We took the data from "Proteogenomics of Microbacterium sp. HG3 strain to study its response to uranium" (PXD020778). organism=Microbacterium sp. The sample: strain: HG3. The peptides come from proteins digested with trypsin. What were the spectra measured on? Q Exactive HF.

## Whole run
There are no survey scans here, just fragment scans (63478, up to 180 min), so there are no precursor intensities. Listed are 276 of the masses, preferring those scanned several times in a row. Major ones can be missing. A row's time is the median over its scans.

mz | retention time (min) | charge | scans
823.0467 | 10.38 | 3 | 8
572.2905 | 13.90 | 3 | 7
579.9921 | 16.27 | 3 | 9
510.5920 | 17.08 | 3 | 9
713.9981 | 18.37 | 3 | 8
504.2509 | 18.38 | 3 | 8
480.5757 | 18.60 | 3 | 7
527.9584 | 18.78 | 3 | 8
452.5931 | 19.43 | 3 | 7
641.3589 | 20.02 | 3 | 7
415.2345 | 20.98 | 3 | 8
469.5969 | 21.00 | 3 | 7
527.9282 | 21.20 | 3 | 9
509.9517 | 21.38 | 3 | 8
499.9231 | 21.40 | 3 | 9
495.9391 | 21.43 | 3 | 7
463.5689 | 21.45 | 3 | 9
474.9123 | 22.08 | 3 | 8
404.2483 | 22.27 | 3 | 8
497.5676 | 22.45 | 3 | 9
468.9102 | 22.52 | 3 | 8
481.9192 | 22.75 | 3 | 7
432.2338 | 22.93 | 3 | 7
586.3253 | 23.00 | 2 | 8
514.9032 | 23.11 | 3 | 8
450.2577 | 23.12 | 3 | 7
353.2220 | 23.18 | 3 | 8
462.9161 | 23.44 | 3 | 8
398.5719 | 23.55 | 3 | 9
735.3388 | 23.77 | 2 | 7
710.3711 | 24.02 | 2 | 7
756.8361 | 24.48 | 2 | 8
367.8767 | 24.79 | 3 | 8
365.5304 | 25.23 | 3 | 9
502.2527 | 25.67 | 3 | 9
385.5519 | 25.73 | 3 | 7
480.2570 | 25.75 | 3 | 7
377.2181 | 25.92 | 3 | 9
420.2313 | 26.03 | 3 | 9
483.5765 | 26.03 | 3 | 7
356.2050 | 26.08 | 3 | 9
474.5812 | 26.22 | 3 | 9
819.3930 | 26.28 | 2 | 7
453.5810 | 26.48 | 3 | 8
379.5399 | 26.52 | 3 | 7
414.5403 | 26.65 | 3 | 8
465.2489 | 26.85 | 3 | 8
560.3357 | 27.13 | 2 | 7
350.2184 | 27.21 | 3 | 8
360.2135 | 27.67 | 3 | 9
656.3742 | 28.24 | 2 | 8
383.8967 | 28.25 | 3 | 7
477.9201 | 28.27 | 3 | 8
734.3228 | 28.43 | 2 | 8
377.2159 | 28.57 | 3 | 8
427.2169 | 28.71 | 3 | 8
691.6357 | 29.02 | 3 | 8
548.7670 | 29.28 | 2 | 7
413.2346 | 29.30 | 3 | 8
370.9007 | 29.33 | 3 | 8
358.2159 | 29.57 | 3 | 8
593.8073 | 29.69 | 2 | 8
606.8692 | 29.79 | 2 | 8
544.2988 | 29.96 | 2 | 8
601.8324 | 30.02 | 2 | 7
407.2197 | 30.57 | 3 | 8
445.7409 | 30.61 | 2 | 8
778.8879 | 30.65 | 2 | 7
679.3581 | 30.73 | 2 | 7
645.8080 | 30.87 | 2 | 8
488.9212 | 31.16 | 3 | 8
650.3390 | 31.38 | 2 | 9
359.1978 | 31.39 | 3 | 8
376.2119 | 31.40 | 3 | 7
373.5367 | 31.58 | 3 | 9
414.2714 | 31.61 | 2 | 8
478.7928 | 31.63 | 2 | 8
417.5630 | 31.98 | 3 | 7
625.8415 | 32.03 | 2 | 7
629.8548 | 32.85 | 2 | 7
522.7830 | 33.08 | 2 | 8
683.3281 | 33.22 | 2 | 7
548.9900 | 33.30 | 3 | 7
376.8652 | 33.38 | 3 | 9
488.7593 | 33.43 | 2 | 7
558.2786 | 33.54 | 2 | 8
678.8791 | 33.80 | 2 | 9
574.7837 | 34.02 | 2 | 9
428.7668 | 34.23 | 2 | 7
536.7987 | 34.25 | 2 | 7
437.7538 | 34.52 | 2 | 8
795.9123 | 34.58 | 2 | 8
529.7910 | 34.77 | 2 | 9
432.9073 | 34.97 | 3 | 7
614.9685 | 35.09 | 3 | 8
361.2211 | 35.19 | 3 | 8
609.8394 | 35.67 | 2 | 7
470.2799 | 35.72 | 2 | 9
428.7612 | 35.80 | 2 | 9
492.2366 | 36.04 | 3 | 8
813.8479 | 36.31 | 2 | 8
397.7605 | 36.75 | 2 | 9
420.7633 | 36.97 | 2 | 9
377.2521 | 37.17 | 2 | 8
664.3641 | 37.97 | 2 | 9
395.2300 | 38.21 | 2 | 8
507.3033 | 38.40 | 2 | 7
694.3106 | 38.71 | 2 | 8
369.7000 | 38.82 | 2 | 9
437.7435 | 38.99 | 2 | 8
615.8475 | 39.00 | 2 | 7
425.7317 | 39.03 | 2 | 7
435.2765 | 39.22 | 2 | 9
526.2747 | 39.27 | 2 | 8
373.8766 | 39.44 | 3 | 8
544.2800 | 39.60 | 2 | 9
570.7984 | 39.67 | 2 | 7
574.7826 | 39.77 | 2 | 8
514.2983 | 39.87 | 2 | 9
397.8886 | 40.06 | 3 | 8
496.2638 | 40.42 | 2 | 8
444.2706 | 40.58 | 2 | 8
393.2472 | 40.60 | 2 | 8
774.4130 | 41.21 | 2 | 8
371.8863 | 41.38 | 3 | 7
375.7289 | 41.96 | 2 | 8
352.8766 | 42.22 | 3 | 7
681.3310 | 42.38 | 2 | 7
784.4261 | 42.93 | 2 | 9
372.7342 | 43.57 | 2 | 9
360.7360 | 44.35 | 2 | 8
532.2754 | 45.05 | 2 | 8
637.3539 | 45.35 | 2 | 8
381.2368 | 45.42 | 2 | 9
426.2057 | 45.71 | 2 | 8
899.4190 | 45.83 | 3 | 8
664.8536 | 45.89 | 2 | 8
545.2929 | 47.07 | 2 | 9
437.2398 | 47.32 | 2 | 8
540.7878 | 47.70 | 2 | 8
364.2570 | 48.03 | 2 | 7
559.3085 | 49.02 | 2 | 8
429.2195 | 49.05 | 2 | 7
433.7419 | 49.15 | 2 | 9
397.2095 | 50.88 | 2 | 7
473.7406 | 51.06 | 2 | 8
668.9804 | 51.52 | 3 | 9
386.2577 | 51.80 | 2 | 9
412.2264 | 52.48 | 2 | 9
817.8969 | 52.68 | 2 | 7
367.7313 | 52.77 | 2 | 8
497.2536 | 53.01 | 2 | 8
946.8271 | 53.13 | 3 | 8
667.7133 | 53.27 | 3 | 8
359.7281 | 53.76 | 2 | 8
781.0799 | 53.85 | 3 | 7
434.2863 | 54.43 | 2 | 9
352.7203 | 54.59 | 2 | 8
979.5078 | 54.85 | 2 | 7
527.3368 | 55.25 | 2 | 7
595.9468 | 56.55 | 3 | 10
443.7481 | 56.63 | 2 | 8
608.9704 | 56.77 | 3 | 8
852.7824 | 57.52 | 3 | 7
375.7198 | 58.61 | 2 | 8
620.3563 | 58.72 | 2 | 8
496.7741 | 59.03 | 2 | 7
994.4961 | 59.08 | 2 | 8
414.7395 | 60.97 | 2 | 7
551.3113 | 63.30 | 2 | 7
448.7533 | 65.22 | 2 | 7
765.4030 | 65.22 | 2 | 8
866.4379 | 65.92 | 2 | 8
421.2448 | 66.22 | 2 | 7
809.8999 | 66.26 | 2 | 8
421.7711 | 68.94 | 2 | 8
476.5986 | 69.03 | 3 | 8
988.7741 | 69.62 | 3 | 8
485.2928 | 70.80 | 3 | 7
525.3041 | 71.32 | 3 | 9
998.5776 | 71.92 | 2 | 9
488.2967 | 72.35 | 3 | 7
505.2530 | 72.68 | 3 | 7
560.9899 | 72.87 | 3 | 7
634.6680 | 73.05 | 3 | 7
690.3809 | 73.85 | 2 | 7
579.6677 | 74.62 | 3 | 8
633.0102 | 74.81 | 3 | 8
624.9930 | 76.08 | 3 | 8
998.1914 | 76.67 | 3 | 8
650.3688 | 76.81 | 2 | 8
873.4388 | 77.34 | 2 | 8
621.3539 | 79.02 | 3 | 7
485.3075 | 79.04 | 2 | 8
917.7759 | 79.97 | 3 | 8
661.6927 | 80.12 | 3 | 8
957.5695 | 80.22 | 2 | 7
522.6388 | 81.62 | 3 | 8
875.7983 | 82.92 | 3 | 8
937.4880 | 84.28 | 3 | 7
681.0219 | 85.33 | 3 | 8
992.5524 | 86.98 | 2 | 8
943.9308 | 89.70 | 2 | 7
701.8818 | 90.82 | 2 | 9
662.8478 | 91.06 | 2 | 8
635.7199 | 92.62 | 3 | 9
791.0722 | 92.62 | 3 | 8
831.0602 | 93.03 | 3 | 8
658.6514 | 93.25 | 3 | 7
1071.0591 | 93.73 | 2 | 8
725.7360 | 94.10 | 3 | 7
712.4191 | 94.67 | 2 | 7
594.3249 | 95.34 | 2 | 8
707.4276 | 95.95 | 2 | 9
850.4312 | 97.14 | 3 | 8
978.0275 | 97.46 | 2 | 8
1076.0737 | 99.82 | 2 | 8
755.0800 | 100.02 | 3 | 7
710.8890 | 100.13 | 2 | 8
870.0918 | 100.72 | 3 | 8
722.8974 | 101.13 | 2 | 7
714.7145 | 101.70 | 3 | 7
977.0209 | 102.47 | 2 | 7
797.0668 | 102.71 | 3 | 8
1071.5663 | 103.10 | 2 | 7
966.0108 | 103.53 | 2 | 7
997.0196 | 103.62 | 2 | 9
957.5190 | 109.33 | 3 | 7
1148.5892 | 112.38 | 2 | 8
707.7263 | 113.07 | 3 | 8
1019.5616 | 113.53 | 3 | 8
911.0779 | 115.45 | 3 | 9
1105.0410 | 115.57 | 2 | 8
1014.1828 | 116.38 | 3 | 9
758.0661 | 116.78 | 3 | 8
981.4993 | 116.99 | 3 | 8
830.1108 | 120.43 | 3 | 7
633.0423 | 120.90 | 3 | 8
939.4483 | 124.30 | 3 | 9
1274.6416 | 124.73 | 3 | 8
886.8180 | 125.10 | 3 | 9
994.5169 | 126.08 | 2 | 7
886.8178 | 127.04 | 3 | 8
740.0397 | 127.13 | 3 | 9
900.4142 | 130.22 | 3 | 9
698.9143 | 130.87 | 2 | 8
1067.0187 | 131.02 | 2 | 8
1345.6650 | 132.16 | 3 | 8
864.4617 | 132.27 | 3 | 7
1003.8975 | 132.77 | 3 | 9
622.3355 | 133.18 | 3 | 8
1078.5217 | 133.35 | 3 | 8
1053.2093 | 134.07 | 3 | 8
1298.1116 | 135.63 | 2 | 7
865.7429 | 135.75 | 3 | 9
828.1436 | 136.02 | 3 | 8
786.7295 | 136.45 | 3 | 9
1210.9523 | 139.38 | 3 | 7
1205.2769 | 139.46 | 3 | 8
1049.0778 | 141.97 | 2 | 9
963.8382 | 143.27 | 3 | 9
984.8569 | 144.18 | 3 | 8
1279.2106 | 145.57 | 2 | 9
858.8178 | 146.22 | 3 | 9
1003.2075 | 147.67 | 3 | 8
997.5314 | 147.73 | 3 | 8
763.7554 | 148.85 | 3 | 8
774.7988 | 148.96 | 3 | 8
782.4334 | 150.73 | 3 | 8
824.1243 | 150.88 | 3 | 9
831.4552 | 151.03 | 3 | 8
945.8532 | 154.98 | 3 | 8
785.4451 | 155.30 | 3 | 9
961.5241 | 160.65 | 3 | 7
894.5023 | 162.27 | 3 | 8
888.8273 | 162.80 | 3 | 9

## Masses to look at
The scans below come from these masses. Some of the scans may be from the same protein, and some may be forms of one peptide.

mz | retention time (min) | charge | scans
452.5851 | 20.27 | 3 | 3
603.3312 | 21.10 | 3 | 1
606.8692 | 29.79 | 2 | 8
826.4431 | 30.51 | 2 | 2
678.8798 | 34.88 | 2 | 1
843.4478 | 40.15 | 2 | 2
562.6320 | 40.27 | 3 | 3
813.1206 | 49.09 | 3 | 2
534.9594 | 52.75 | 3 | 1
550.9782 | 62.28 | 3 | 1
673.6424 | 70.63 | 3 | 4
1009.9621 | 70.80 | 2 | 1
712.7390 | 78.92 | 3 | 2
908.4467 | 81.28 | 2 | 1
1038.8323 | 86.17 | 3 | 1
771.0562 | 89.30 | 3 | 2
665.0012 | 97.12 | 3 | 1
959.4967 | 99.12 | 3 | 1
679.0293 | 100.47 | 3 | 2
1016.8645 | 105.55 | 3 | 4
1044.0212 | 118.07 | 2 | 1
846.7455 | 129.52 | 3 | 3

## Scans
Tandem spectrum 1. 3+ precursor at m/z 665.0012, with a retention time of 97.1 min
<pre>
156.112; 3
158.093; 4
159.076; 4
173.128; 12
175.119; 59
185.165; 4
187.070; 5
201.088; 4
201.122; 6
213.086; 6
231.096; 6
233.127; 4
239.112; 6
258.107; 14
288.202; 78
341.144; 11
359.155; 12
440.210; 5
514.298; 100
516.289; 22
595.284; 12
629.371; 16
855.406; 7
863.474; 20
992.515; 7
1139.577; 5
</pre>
Best candidate: none found
A peptide near this m/z would explain some peaks: THNLEPYFESFINNLR (3+), giving y1 175.119 | b2 239.112 | y2 288.202 | y4 516.289 | b5 595.284 | y5 629.371 | y7 863.474 | y8 992.515 | y9 1139.577

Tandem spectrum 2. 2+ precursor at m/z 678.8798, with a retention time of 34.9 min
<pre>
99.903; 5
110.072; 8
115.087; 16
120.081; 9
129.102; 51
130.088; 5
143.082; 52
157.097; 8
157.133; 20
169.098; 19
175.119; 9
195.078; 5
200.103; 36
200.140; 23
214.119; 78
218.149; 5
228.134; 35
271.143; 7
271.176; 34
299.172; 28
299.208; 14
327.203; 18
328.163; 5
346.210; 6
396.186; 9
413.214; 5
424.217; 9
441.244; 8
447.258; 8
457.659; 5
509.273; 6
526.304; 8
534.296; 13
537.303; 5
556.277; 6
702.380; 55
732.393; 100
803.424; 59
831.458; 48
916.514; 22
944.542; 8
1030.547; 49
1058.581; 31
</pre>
Best candidate: AAAINITPASTGAAK
Reliability: 0.85
Other possibilities: AAGVNIVPTSTGAAK, probability 0.05
More than one peptide fits the precursor and some of the fragments.
From: Type I glyceraldehyde-3-phosphate dehydrogenase (gap, A0ACD4B9X8, Microbacterium maritypicum)
Explained peaks, taking the likeliest candidate: a2 115.087 | y1-H2O 129.102 | y1-NH3 130.088 | b2 143.082 | internal-PA 169.098 | internal-GAA 200.103 | y2-H2O 200.140 | b3 214.119 | y2 218.149 | internal-IN 228.134 | y3-H2O 271.176 | internal-AIN 299.172 | a4 299.208 | b4 327.203 | y4 346.210 | b5-NH3 424.217 | b5 441.244 | y5 447.258 | y6 534.296 | b6-NH3 537.303 | y8 702.380 | y9 803.424 | y10 916.514 | y11 1030.547

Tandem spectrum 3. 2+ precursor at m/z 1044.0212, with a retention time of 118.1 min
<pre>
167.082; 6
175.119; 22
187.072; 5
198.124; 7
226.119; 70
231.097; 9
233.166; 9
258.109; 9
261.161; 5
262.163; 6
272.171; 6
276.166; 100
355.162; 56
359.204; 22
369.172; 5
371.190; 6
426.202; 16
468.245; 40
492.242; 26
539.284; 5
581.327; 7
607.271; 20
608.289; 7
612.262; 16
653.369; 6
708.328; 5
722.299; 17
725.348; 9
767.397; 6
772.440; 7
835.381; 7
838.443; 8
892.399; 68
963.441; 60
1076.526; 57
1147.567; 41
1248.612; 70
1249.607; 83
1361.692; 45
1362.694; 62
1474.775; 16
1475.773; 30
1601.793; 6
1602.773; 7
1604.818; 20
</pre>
Best candidate: ADAPQELLTALAGLDDTDTR as its M+1 isotope
Reliability: 0.90
Explained peaks: y1 175.119 | b2 187.072 | internal-PQ-CO 198.124 | internal-PQ 226.119 | b3 258.109 | y2 276.166 | b4 355.162 | internal-QEL 371.190 | internal-APQE 426.202 | internal-PQEL 468.245 | y4 492.242 | internal-PQELL 581.327 | y5 607.271 | b6 612.262 | b7-NH3 708.328 | y6 722.299 | b7 725.348 | y7 835.381 | y8 892.399 | y9 963.441 | y10 1076.526 | y11 1147.567 | y12 1248.612 | y12 13C 1249.607 | y13 1361.692 | y13 13C 1362.694 | y14 1474.775 | y14 13C 1475.773

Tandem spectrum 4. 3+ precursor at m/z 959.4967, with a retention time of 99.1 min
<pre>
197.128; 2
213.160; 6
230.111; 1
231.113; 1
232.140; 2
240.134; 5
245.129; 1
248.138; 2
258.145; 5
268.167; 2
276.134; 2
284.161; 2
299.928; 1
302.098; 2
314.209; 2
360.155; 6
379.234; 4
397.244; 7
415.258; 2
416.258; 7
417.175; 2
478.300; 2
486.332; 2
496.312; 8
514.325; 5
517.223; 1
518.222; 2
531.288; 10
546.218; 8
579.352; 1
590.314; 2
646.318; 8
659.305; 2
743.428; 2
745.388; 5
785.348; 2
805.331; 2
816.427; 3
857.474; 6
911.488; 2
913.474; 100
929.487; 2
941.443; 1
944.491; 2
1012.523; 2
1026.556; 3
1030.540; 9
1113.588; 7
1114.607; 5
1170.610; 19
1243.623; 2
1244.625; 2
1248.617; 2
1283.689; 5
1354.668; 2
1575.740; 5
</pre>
Best candidate: M[Oxidation]PLTSLERAKQQYLQQQVASASPER as its M+1 isotope
Reliability: 0.45
Other possibilities: IDMVAEFGVKEYDIAAAVPIVREAGGR, probability 0.10
More than one peptide fits the precursor and some of the fragments.
Explained peaks, taking the likeliest candidate: y6 646.318 | y8 816.427 | b8 944.491 | b17^2 1030.540

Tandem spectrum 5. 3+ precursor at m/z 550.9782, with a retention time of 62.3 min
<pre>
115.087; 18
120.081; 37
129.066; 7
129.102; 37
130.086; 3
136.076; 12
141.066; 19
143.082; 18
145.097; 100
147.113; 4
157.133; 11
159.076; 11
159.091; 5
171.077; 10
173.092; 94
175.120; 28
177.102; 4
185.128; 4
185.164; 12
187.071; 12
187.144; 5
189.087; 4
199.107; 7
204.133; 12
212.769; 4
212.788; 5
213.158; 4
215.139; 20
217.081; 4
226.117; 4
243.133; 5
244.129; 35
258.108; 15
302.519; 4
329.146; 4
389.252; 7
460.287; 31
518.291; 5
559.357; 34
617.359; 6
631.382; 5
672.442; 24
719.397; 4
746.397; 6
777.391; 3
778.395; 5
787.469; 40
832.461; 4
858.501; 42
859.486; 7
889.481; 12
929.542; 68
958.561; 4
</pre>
Best candidate: none found

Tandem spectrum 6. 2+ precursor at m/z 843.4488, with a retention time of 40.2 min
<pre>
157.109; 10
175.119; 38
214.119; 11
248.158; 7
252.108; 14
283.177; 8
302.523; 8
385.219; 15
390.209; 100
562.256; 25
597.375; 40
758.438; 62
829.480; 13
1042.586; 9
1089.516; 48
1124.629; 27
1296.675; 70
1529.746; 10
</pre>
Best candidate: RVELVPITSEGDTNR
Reliability: 0.90
From: Porphobilinogen deaminase (hemC, A0AAJ5VAH3, Microbacterium maritypicum)
Explained peaks: y1-H2O 157.109 | y1 175.119 | b3 385.219 | y3 390.209 | y5 562.256 | b5 597.375 | y10 1089.516 | b10 1124.629 | b12 1296.675

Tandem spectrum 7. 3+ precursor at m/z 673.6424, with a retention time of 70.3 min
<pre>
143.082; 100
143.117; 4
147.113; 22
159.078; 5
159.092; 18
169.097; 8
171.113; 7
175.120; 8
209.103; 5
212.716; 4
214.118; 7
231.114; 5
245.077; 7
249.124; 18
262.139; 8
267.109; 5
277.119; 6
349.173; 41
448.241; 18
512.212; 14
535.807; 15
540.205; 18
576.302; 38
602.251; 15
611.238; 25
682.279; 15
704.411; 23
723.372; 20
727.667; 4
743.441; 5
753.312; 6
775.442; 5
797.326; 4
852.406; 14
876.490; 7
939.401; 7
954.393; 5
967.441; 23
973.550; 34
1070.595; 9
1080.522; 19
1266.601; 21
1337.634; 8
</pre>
Best candidate: AAASDEHAWIDEFGAVSDK
Reliability: 0.99
Explained peaks: b2 143.082 | internal-AV-CO 143.117 | y1 147.113 | internal-AS 159.078 | imm. W 159.092 | internal-AV 171.113 | internal-HA 209.103 | b3 214.118 | internal-DE 245.077 | y2 262.139 | internal-EH 267.109 | y3 349.173 | y4 448.241 | y6 576.302 | b7 682.279 | y7 723.372 | b8 753.312 | y8 852.406 | b9 939.401 | y9 967.441 | y10 1080.522 | y11 1266.601 | y12 1337.634
Apparently also in the isolation window: EFPPTAPYLVGR (2+), giving y1 175.120 | b2 277.119 | y6 704.411 | y7 775.442 | y8 876.490 | y9 973.550 | y10 1070.595

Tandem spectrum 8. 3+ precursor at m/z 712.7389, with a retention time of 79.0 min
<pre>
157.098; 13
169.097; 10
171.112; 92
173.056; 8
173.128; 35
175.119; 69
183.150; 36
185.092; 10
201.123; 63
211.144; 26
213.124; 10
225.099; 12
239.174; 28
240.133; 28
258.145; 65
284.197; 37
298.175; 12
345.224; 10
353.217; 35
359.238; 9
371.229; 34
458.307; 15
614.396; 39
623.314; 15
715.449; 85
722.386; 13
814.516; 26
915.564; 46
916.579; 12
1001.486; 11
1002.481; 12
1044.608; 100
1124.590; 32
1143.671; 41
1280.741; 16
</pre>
Best candidate: LGLSPLSTSHVETVTGVLAVR
Reliability: 0.99
Explained peaks: internal-GV 157.098 | b2 171.112 | internal-LS-CO 173.128 | y1 175.119 | internal-PL-CO 183.150 | internal-SP 185.092 | internal-LS 201.123 | internal-PL 211.144 | internal-SH 225.099 | internal-GLS-H2O 240.133 | internal-GLS 258.145 | b3 284.197 | internal-LSP 298.175 | y3 345.224 | b4-H2O 353.217 | b4 371.229 | y4 458.307 | y6 614.396 | internal-PLSTSH 623.314 | y7 715.449 | y8 814.516 | y9 915.564 | y10 1044.608 | y11 1143.671 | y12 1280.741

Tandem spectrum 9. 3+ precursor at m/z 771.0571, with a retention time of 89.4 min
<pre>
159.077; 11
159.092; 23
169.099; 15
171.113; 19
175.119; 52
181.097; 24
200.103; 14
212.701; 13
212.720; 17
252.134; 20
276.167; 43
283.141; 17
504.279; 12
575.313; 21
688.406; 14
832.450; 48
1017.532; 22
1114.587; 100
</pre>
Best candidate: EELGLAEWPTAPGQGSLAVETR
Reliability: 0.90
From: Porphobilinogen deaminase (hemC, A0AAJ5VAH3, Microbacterium maritypicum)
Explained peaks: imm. W 159.092 | internal-AP 169.099 | internal-LG 171.113 | y1 175.119 | y2 276.167 | internal-PGQ 283.141 | y4 504.279 | y5 575.313 | y6 688.406 | y8 832.450 | y10 1017.532 | y11 1114.587

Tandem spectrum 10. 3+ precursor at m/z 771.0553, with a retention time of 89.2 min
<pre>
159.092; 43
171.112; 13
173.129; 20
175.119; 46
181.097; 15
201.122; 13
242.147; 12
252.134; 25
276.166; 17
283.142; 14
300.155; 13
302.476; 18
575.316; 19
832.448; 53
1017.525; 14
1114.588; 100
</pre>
Same precursor as scan 9 and at about the same time. Shared peaks include scan 9's y1, y2, y5, y8, y10 and y11.
Best candidate: EELGLAEWPTAPGQGSLAVETR
Reliability: 0.90
From: Porphobilinogen deaminase (hemC, A0AAJ5VAH3, Microbacterium maritypicum)
Explained peaks: imm. W 159.092 | internal-LG 171.112 | internal-SL-CO 173.129 | y1 175.119 | internal-SL 201.122 | y2 276.166 | internal-PGQ 283.142 | internal-ELG 300.155 | y5 575.316 | y8 832.448 | y10 1017.525 | y11 1114.588

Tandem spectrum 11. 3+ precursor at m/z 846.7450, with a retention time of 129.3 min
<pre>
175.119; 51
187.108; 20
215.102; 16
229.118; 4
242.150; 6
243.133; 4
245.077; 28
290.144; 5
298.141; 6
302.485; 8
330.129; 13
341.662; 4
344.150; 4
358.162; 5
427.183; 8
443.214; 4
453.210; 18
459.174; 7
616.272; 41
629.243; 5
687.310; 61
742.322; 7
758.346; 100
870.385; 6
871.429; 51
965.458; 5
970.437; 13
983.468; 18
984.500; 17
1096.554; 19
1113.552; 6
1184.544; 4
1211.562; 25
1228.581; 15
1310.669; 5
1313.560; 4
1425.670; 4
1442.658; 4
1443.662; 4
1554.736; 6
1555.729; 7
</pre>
Best candidate: AGLPAEDTDLIDVDELIAAYYDR
Reliability: 0.55
Other possibilities: AGLPAEESDLIDVDELIAAYYDR, probability 0.45
More than one peptide fits the precursor and some of the fragments.
Explained peaks, taking the likeliest candidate: y1 175.119 | internal-DV-CO 187.108 | internal-DV 215.102 | internal-DL 229.118 | b3 242.150 | internal-EL 243.133 | internal-ED 245.077 | y2 290.144 | internal-PAE 298.141 | internal-DVD 330.129 | internal-DEL 358.162 | internal-IDVD 443.214 | y3 453.210 | internal-DVDE 459.174 | y4 616.272 | internal-PAEDTD 629.243 | y5 687.310 | y6 758.346 | b9 870.385 | y7 871.429 | b10-H2O 965.458 | b10 983.468 | b11 1096.554 | y9 1113.552 | b12 1211.562 | y10 1228.581 | b14 1425.670

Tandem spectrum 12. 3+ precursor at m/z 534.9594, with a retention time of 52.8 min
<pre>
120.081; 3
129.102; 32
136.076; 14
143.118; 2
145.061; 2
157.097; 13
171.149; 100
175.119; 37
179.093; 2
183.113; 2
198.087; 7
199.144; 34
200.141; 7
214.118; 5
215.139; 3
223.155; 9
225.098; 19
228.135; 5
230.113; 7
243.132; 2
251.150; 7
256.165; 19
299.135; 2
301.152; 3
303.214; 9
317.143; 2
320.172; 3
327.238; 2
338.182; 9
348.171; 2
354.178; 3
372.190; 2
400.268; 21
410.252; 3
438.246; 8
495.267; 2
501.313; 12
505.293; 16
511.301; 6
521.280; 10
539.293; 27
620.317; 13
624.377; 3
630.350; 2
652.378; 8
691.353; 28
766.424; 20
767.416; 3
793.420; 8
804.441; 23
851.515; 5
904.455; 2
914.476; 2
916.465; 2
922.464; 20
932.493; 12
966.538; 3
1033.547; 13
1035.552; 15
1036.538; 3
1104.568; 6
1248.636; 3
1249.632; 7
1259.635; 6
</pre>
Best candidate: VVGVGSATQLADAMKR
Reliability: 0.99
Explained peaks: internal-VG-CO 129.102 | internal-GS 145.061 | internal-VG 157.097 | a2 171.149 | y1 175.119 | b2 199.144 | internal-GVG 214.118 | internal-TQ 230.113 | b3 256.165 | internal-ATQ 301.152 | y2 303.214 | internal-GSAT 317.143 | y4 505.293 | y5 620.317 | y6 691.353 | y7 804.441 | y8 932.493 | y9 1033.547 | y12 1248.636

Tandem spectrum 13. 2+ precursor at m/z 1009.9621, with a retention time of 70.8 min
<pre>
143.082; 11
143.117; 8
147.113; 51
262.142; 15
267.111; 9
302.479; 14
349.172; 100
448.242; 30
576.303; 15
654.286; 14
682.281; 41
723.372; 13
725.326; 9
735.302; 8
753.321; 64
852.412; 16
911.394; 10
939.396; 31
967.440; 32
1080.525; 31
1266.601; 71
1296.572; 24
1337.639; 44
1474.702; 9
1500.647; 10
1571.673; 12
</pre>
The same neutral mass as scan 7, in a different charge state and at about the same time. Shared peaks include scan 7's y4, y6, y7, y8, y9, y10, y11 and y12.
Best candidate: AAASDEHAWIDEFGAVSDK
Reliability: 0.99
Explained peaks: b2 143.082 | y1 147.113 | y2 262.142 | internal-EH 267.111 | y3 349.172 | y4 448.242 | y6 576.303 | a7 654.286 | b7 682.281 | y7 723.372 | a8 725.326 | b8-H2O 735.302 | b8 753.321 | y8 852.412 | b9 939.396 | y9 967.440 | y10 1080.525 | y11 1266.601 | y12 1337.639 | y13 1474.702 | b14 1500.647 | b15 1571.673

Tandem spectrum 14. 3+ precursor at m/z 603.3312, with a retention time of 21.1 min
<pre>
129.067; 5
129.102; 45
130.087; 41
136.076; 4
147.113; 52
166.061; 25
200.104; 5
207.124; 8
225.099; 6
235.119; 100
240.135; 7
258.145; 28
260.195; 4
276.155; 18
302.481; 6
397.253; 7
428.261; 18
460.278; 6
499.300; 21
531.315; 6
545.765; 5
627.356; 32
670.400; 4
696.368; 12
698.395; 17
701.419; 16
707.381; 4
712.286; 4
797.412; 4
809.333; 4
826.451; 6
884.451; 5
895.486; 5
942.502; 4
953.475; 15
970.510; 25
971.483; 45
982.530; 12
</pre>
Best candidate: RSALAQAQSGHVAAALEK
Reliability: 0.99
From: Porphobilinogen deaminase (hemC, A0AAJ5VAH3, Microbacterium maritypicum)
Explained peaks: y1-H2O 129.102 | y1-NH3 130.087 | y1 147.113 | internal-AQ 200.104 | y2-H2O 258.145 | y2 276.155 | b4 428.261 | y4 460.278 | b5 499.300 | y5 531.315 | b11-NH3^2 545.765 | b6 627.356 | a7 670.400 | b7 698.395 | y7 701.419 | b8 826.451 | y9 895.486 | b10-NH3 953.475 | b10 970.510 | y10 982.530

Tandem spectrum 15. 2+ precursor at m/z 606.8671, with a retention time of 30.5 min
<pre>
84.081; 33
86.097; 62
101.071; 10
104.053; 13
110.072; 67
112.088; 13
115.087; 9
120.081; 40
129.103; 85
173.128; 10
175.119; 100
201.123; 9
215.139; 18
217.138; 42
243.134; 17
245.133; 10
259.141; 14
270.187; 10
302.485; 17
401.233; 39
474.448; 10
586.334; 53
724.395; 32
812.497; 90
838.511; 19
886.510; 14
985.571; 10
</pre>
Best candidate: MLRPAAVVVTR
Reliability: 0.90
From: Protein GrpE (grpE_1, A0A4Y4B639, Microbacterium maritypicum)
Explained peaks: imm. L/I 86.097 | imm. M 104.053 | imm. R-NH3 112.088 | internal-VT-CO 173.128 | y1 175.119 | internal-VT 201.123 | a2 217.138 | b2 245.133 | y2-NH3 259.141 | b3 401.233 | y8 812.497

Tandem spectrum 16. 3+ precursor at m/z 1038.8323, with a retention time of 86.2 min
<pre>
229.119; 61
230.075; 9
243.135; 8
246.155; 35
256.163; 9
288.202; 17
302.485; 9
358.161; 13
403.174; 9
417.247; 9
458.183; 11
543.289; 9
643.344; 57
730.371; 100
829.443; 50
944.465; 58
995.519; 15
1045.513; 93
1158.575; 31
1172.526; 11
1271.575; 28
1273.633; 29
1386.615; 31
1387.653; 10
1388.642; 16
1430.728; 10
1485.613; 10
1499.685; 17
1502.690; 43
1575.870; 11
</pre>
Best candidate: VEEQNEDTRAVDLLNDDLTDVSPEEIR
Reliability: 0.99
From: Protein GrpE (grpE_1, A0A4Y4B639, Microbacterium maritypicum)
Explained peaks: b2 229.119 | internal-ND 230.075 | internal-EI 243.135 | y2 288.202 | b3 358.161 | y3 417.247 | y5 643.344 | y6 730.371 | y7 829.443 | y8 944.465 | y9 1045.513 | b10 1172.526 | b11 1271.575 | y11 1273.633 | b12 1386.615 | y12 1388.642 | b13 1499.685 | y13 1502.690

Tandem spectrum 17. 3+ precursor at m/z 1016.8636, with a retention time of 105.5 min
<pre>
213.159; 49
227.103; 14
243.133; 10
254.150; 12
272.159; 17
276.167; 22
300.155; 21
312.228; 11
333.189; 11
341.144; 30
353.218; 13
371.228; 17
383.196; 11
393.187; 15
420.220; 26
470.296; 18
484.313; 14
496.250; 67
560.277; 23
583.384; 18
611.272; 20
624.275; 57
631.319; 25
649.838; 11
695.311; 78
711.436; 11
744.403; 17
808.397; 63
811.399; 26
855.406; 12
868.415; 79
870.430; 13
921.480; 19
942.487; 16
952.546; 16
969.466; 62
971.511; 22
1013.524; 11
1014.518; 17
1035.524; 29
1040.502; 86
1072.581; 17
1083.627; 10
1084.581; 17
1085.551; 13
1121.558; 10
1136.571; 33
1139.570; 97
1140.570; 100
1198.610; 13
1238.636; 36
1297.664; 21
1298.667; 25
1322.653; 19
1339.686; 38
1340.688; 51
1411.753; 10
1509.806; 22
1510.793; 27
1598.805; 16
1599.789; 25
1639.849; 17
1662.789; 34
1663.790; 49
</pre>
Best candidate: TPGHPGPGAAVAAGGVLEGLTVVATGSLDGYTR
Reliability: 0.99
Explained peaks: internal-GLT-H2O 254.150 | internal-GLT 272.159 | y2 276.167 | internal-LEG 300.155 | internal-GLTV 371.228 | b4 393.187 | y4 496.250 | y5 611.272 | y7 811.399 | y8 868.415 | b11 942.487 | y9 969.466 | b12 1013.524 | y10 1040.502 | y11-H2O 1121.558 | y11 1139.570 | y11 13C 1140.570 | b15 1198.610 | y12 1238.636 | b16 1297.664 | b16 13C 1298.667 | y13-NH3 1322.653 | y13 1339.686 | y13 13C 1340.688 | y15 1509.806

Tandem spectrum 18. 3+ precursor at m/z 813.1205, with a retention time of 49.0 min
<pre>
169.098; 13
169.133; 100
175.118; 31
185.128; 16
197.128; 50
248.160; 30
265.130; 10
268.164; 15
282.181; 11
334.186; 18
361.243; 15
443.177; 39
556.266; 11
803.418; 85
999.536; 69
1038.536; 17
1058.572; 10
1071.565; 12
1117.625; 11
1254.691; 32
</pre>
Best candidate: LAPVHESLRPAPVAPVPETDLTK
Reliability: 0.90
Explained peaks: b2 185.128 | y2 248.160 | internal-APV 268.164 | b3 282.181 | internal-PVH 334.186 | y3 361.243 | internal-PETD 443.177 | y7 803.418 | y9 999.536

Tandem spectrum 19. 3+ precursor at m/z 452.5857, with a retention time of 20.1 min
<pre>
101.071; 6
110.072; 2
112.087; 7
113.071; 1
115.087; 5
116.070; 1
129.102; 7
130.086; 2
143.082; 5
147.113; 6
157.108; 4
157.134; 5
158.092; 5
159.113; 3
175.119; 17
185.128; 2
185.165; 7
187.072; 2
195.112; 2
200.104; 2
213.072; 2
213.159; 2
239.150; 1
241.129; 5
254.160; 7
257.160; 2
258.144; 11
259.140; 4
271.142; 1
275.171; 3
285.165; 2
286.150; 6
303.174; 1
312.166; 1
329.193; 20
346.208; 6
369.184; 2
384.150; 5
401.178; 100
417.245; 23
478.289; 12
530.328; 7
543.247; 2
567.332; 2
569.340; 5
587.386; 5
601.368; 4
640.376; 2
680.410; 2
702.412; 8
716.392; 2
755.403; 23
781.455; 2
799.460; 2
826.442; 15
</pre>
Best candidate: REDPRDVVLTR
Reliability: 0.99
From: Porphobilinogen deaminase (hemC, A0AAJ5VAH3, Microbacterium maritypicum)
Explained peaks: imm. R-NH3 112.087 | y1-H2O 157.108 | y1-NH3 158.092 | y1 175.119 | internal-PR 254.160 | y2-NH3 259.140 | b2 286.150 | b3-NH3 384.150 | b3 401.178 | y8^2 478.289 | y5 587.386 | internal-PRDVVL 680.410 | y6 702.412
Apparently also in the isolation window: LVRAEADAIAAQK (3+), giving y1 147.113 | b2 213.159 | y2 275.171 | y3 346.208 | y4 417.245 | y5 530.328 | b5 569.340 | y6 601.368 | b6 640.376 | y7 716.392 | b7 755.403 | b8 826.442

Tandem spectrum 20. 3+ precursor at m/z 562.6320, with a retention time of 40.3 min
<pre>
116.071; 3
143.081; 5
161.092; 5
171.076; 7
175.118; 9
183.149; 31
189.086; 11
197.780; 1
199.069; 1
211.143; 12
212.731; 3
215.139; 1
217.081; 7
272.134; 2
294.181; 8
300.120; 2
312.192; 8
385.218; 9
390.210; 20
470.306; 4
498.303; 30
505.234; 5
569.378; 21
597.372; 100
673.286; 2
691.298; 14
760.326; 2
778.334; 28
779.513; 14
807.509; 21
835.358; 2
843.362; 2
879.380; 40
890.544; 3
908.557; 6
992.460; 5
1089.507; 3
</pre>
The same neutral mass as scan 6, in a different charge state and at about the same time. Shared peaks include scan 6's b3, b5, y1, y3 and y10.
Best candidate: RVELVPITSEGDTNR
Reliability: 0.99
From: Porphobilinogen deaminase (hemC, A0AAJ5VAH3, Microbacterium maritypicum)
Explained peaks: internal-TS-CO 161.092 | internal-TS-H2O 171.076 | y1 175.118 | internal-PI-CO 183.149 | internal-TS 189.086 | internal-PI 211.143 | internal-IT 215.139 | internal-SE 217.081 | y2-NH3 272.134 | internal-PIT-H2O 294.181 | internal-PIT 312.192 | b3 385.218 | y3 390.210 | a4 470.306 | b4 498.303 | y4 505.234 | a5 569.378 | b5 597.372 | y6-H2O 673.286 | y6 691.298 | y7-H2O 760.326 | y7 778.334 | a7 779.513 | b7 807.509 | y8 879.380 | b8-H2O 890.544 | b8 908.557 | y9 992.460 | y10 1089.507

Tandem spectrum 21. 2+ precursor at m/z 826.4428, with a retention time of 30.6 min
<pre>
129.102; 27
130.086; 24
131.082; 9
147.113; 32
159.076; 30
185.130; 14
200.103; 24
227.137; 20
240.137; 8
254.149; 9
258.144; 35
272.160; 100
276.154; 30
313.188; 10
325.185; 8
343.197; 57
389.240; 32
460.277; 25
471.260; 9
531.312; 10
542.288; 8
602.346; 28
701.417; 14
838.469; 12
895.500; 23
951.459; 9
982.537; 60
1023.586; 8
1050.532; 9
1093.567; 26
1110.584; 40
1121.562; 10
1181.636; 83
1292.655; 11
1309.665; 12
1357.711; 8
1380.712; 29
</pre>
Compared with scan 14, the neutral mass is about 156.10 Da lighter. The peaks in common include scan 14's y1, y2, y4, y5, y7, y9 and y10. Moved by the same mass: scan 14's b4 to 272.160 (b3 here), b5 to 343.197 (b4 here), b6 to 471.260 (b5 here), b7 to 542.288 (b6 here).
Best candidate: SALAQAQSGHVAAALEK
Reliability: 0.99
From: Porphobilinogen deaminase (hemC, A0AAJ5VAH3, Microbacterium maritypicum)
Explained peaks: y1-H2O 129.102 | y1-NH3 130.086 | a2 131.082 | y1 147.113 | b2 159.076 | internal-AL 185.130 | internal-AQ 200.103 | b3-H2O 254.149 | y2-H2O 258.144 | b3 272.160 | y2 276.154 | internal-LAQ 313.188 | b4-H2O 325.185 | b4 343.197 | y3 389.240 | y4 460.277 | b5 471.260 | y5 531.312 | b6 542.288 | y6 602.346 | y7 701.417 | y8 838.469 | y9 895.500 | b10 951.459 | y10 982.537 | b11 1050.532 | y11-NH3 1093.567 | y11 1110.584 | b12 1121.562 | y12 1181.636 | y13-NH3 1292.655 | y13 1309.665 | y14 1380.712

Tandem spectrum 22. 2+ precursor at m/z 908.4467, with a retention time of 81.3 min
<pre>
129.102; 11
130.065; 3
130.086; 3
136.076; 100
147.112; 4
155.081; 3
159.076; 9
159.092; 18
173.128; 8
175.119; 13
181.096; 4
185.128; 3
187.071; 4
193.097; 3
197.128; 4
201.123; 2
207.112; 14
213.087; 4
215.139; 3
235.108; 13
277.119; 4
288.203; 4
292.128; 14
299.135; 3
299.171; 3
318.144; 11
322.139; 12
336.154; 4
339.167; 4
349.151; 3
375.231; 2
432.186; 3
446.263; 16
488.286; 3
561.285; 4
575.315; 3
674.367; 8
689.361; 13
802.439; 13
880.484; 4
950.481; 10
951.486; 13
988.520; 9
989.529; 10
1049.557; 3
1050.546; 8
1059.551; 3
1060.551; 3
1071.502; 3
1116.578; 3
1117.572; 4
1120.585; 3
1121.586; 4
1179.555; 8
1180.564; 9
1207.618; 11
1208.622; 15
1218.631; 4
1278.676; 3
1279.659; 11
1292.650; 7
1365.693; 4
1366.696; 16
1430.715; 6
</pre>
Best candidate: TGYQSASAVFELDGLEK as its M+1 isotope
Reliability: 0.99
Explained peaks: y1-H2O 129.102 | y1-NH3 130.086 | imm. Y 136.076 | y1 147.112 | b2 159.076 | b3 322.139 | internal-GYQ 349.151 | b4-H2O 432.186 | y4 446.263 | y5 561.285 | y6 674.367 | y8 950.481 | y8 13C 951.486 | y9 1049.557 | y10 1120.585 | y10 13C 1121.586 | y11 1207.618 | y11 13C 1208.622 | y13 1365.693 | y13 13C 1366.696

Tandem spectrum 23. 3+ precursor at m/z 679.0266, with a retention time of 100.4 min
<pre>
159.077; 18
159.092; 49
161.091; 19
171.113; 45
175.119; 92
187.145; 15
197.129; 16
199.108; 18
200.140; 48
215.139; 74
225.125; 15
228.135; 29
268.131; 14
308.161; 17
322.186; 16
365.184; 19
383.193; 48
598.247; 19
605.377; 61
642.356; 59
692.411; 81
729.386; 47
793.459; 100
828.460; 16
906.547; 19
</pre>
Best candidate: ELTGLPTSDGGTLTSGLLFR
Reliability: 0.90
Explained peaks: internal-TG 159.077 | internal-GL 171.113 | y1 175.119 | internal-PT 199.108 | a2 215.139 | b2-H2O 225.125 | y2 322.186 | b4-H2O 383.193 | y5 605.377 | y6 692.411 | y7 793.459 | y8 906.547

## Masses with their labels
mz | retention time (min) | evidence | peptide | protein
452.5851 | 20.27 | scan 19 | REDPRDVVLTR | hemC
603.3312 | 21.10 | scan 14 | RSALAQAQSGHVAAALEK | hemC
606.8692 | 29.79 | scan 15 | MLRPAAVVVTR | Protein GrpE (A0A4Y4B639)
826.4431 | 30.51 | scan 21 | SALAQAQSGHVAAALEK | hemC
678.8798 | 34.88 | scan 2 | AAAINITPASTGAAK | gap
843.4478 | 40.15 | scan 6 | RVELVPITSEGDTNR | hemC
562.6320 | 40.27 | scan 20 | RVELVPITSEGDTNR | hemC
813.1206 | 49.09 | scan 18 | LAPVHESLRPAPVAPVPETDLTK | -
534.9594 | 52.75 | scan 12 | VVGVGSATQLADAMKR | -
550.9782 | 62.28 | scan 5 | no label | -
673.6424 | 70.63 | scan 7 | AAASDEHAWIDEFGAVSDK | -
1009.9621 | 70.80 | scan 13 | AAASDEHAWIDEFGAVSDK | -
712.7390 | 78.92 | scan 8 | LGLSPLSTSHVETVTGVLAVR | -
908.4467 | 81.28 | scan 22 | TGYQSASAVFELDGLEK as its M+1 isotope | -
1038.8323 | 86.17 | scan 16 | VEEQNEDTRAVDLLNDDLTDVSPEEIR | Protein GrpE (A0A4Y4B639)
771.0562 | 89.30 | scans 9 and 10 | EELGLAEWPTAPGQGSLAVETR | hemC
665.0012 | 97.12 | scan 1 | no label | -
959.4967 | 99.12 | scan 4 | M[Oxidation]PLTSLERAKQQYLQQQVASASPER as its M+1 isotope (only a guess) | -
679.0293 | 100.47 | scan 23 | ELTGLPTSDGGTLTSGLLFR | -
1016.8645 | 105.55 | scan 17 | TPGHPGPGAAVAAGGVLEGLTVVATGSLDGYTR | -
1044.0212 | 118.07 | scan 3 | ADAPQELLTALAGLDDTDTR as its M+1 isotope | -
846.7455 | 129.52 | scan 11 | AGLPAEDTDLIDVDELIAAYYDR (uncertain) | -

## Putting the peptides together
- Scans 6, 9, 10, 14, 19, 20 and 21: 5 peptides of Porphobilinogen deaminase (hemC, A0AAJ5VAH3, Microbacterium maritypicum). These scans cover residues 11-28, 33-47, 98-108 and 183-204 of its 331 residues.
- Scans 15 and 16: 2 peptides of Protein GrpE (grpE_1, A0A4Y4B639, Microbacterium maritypicum). These scans cover residues 2-28 and 164-174 of its 179 residues.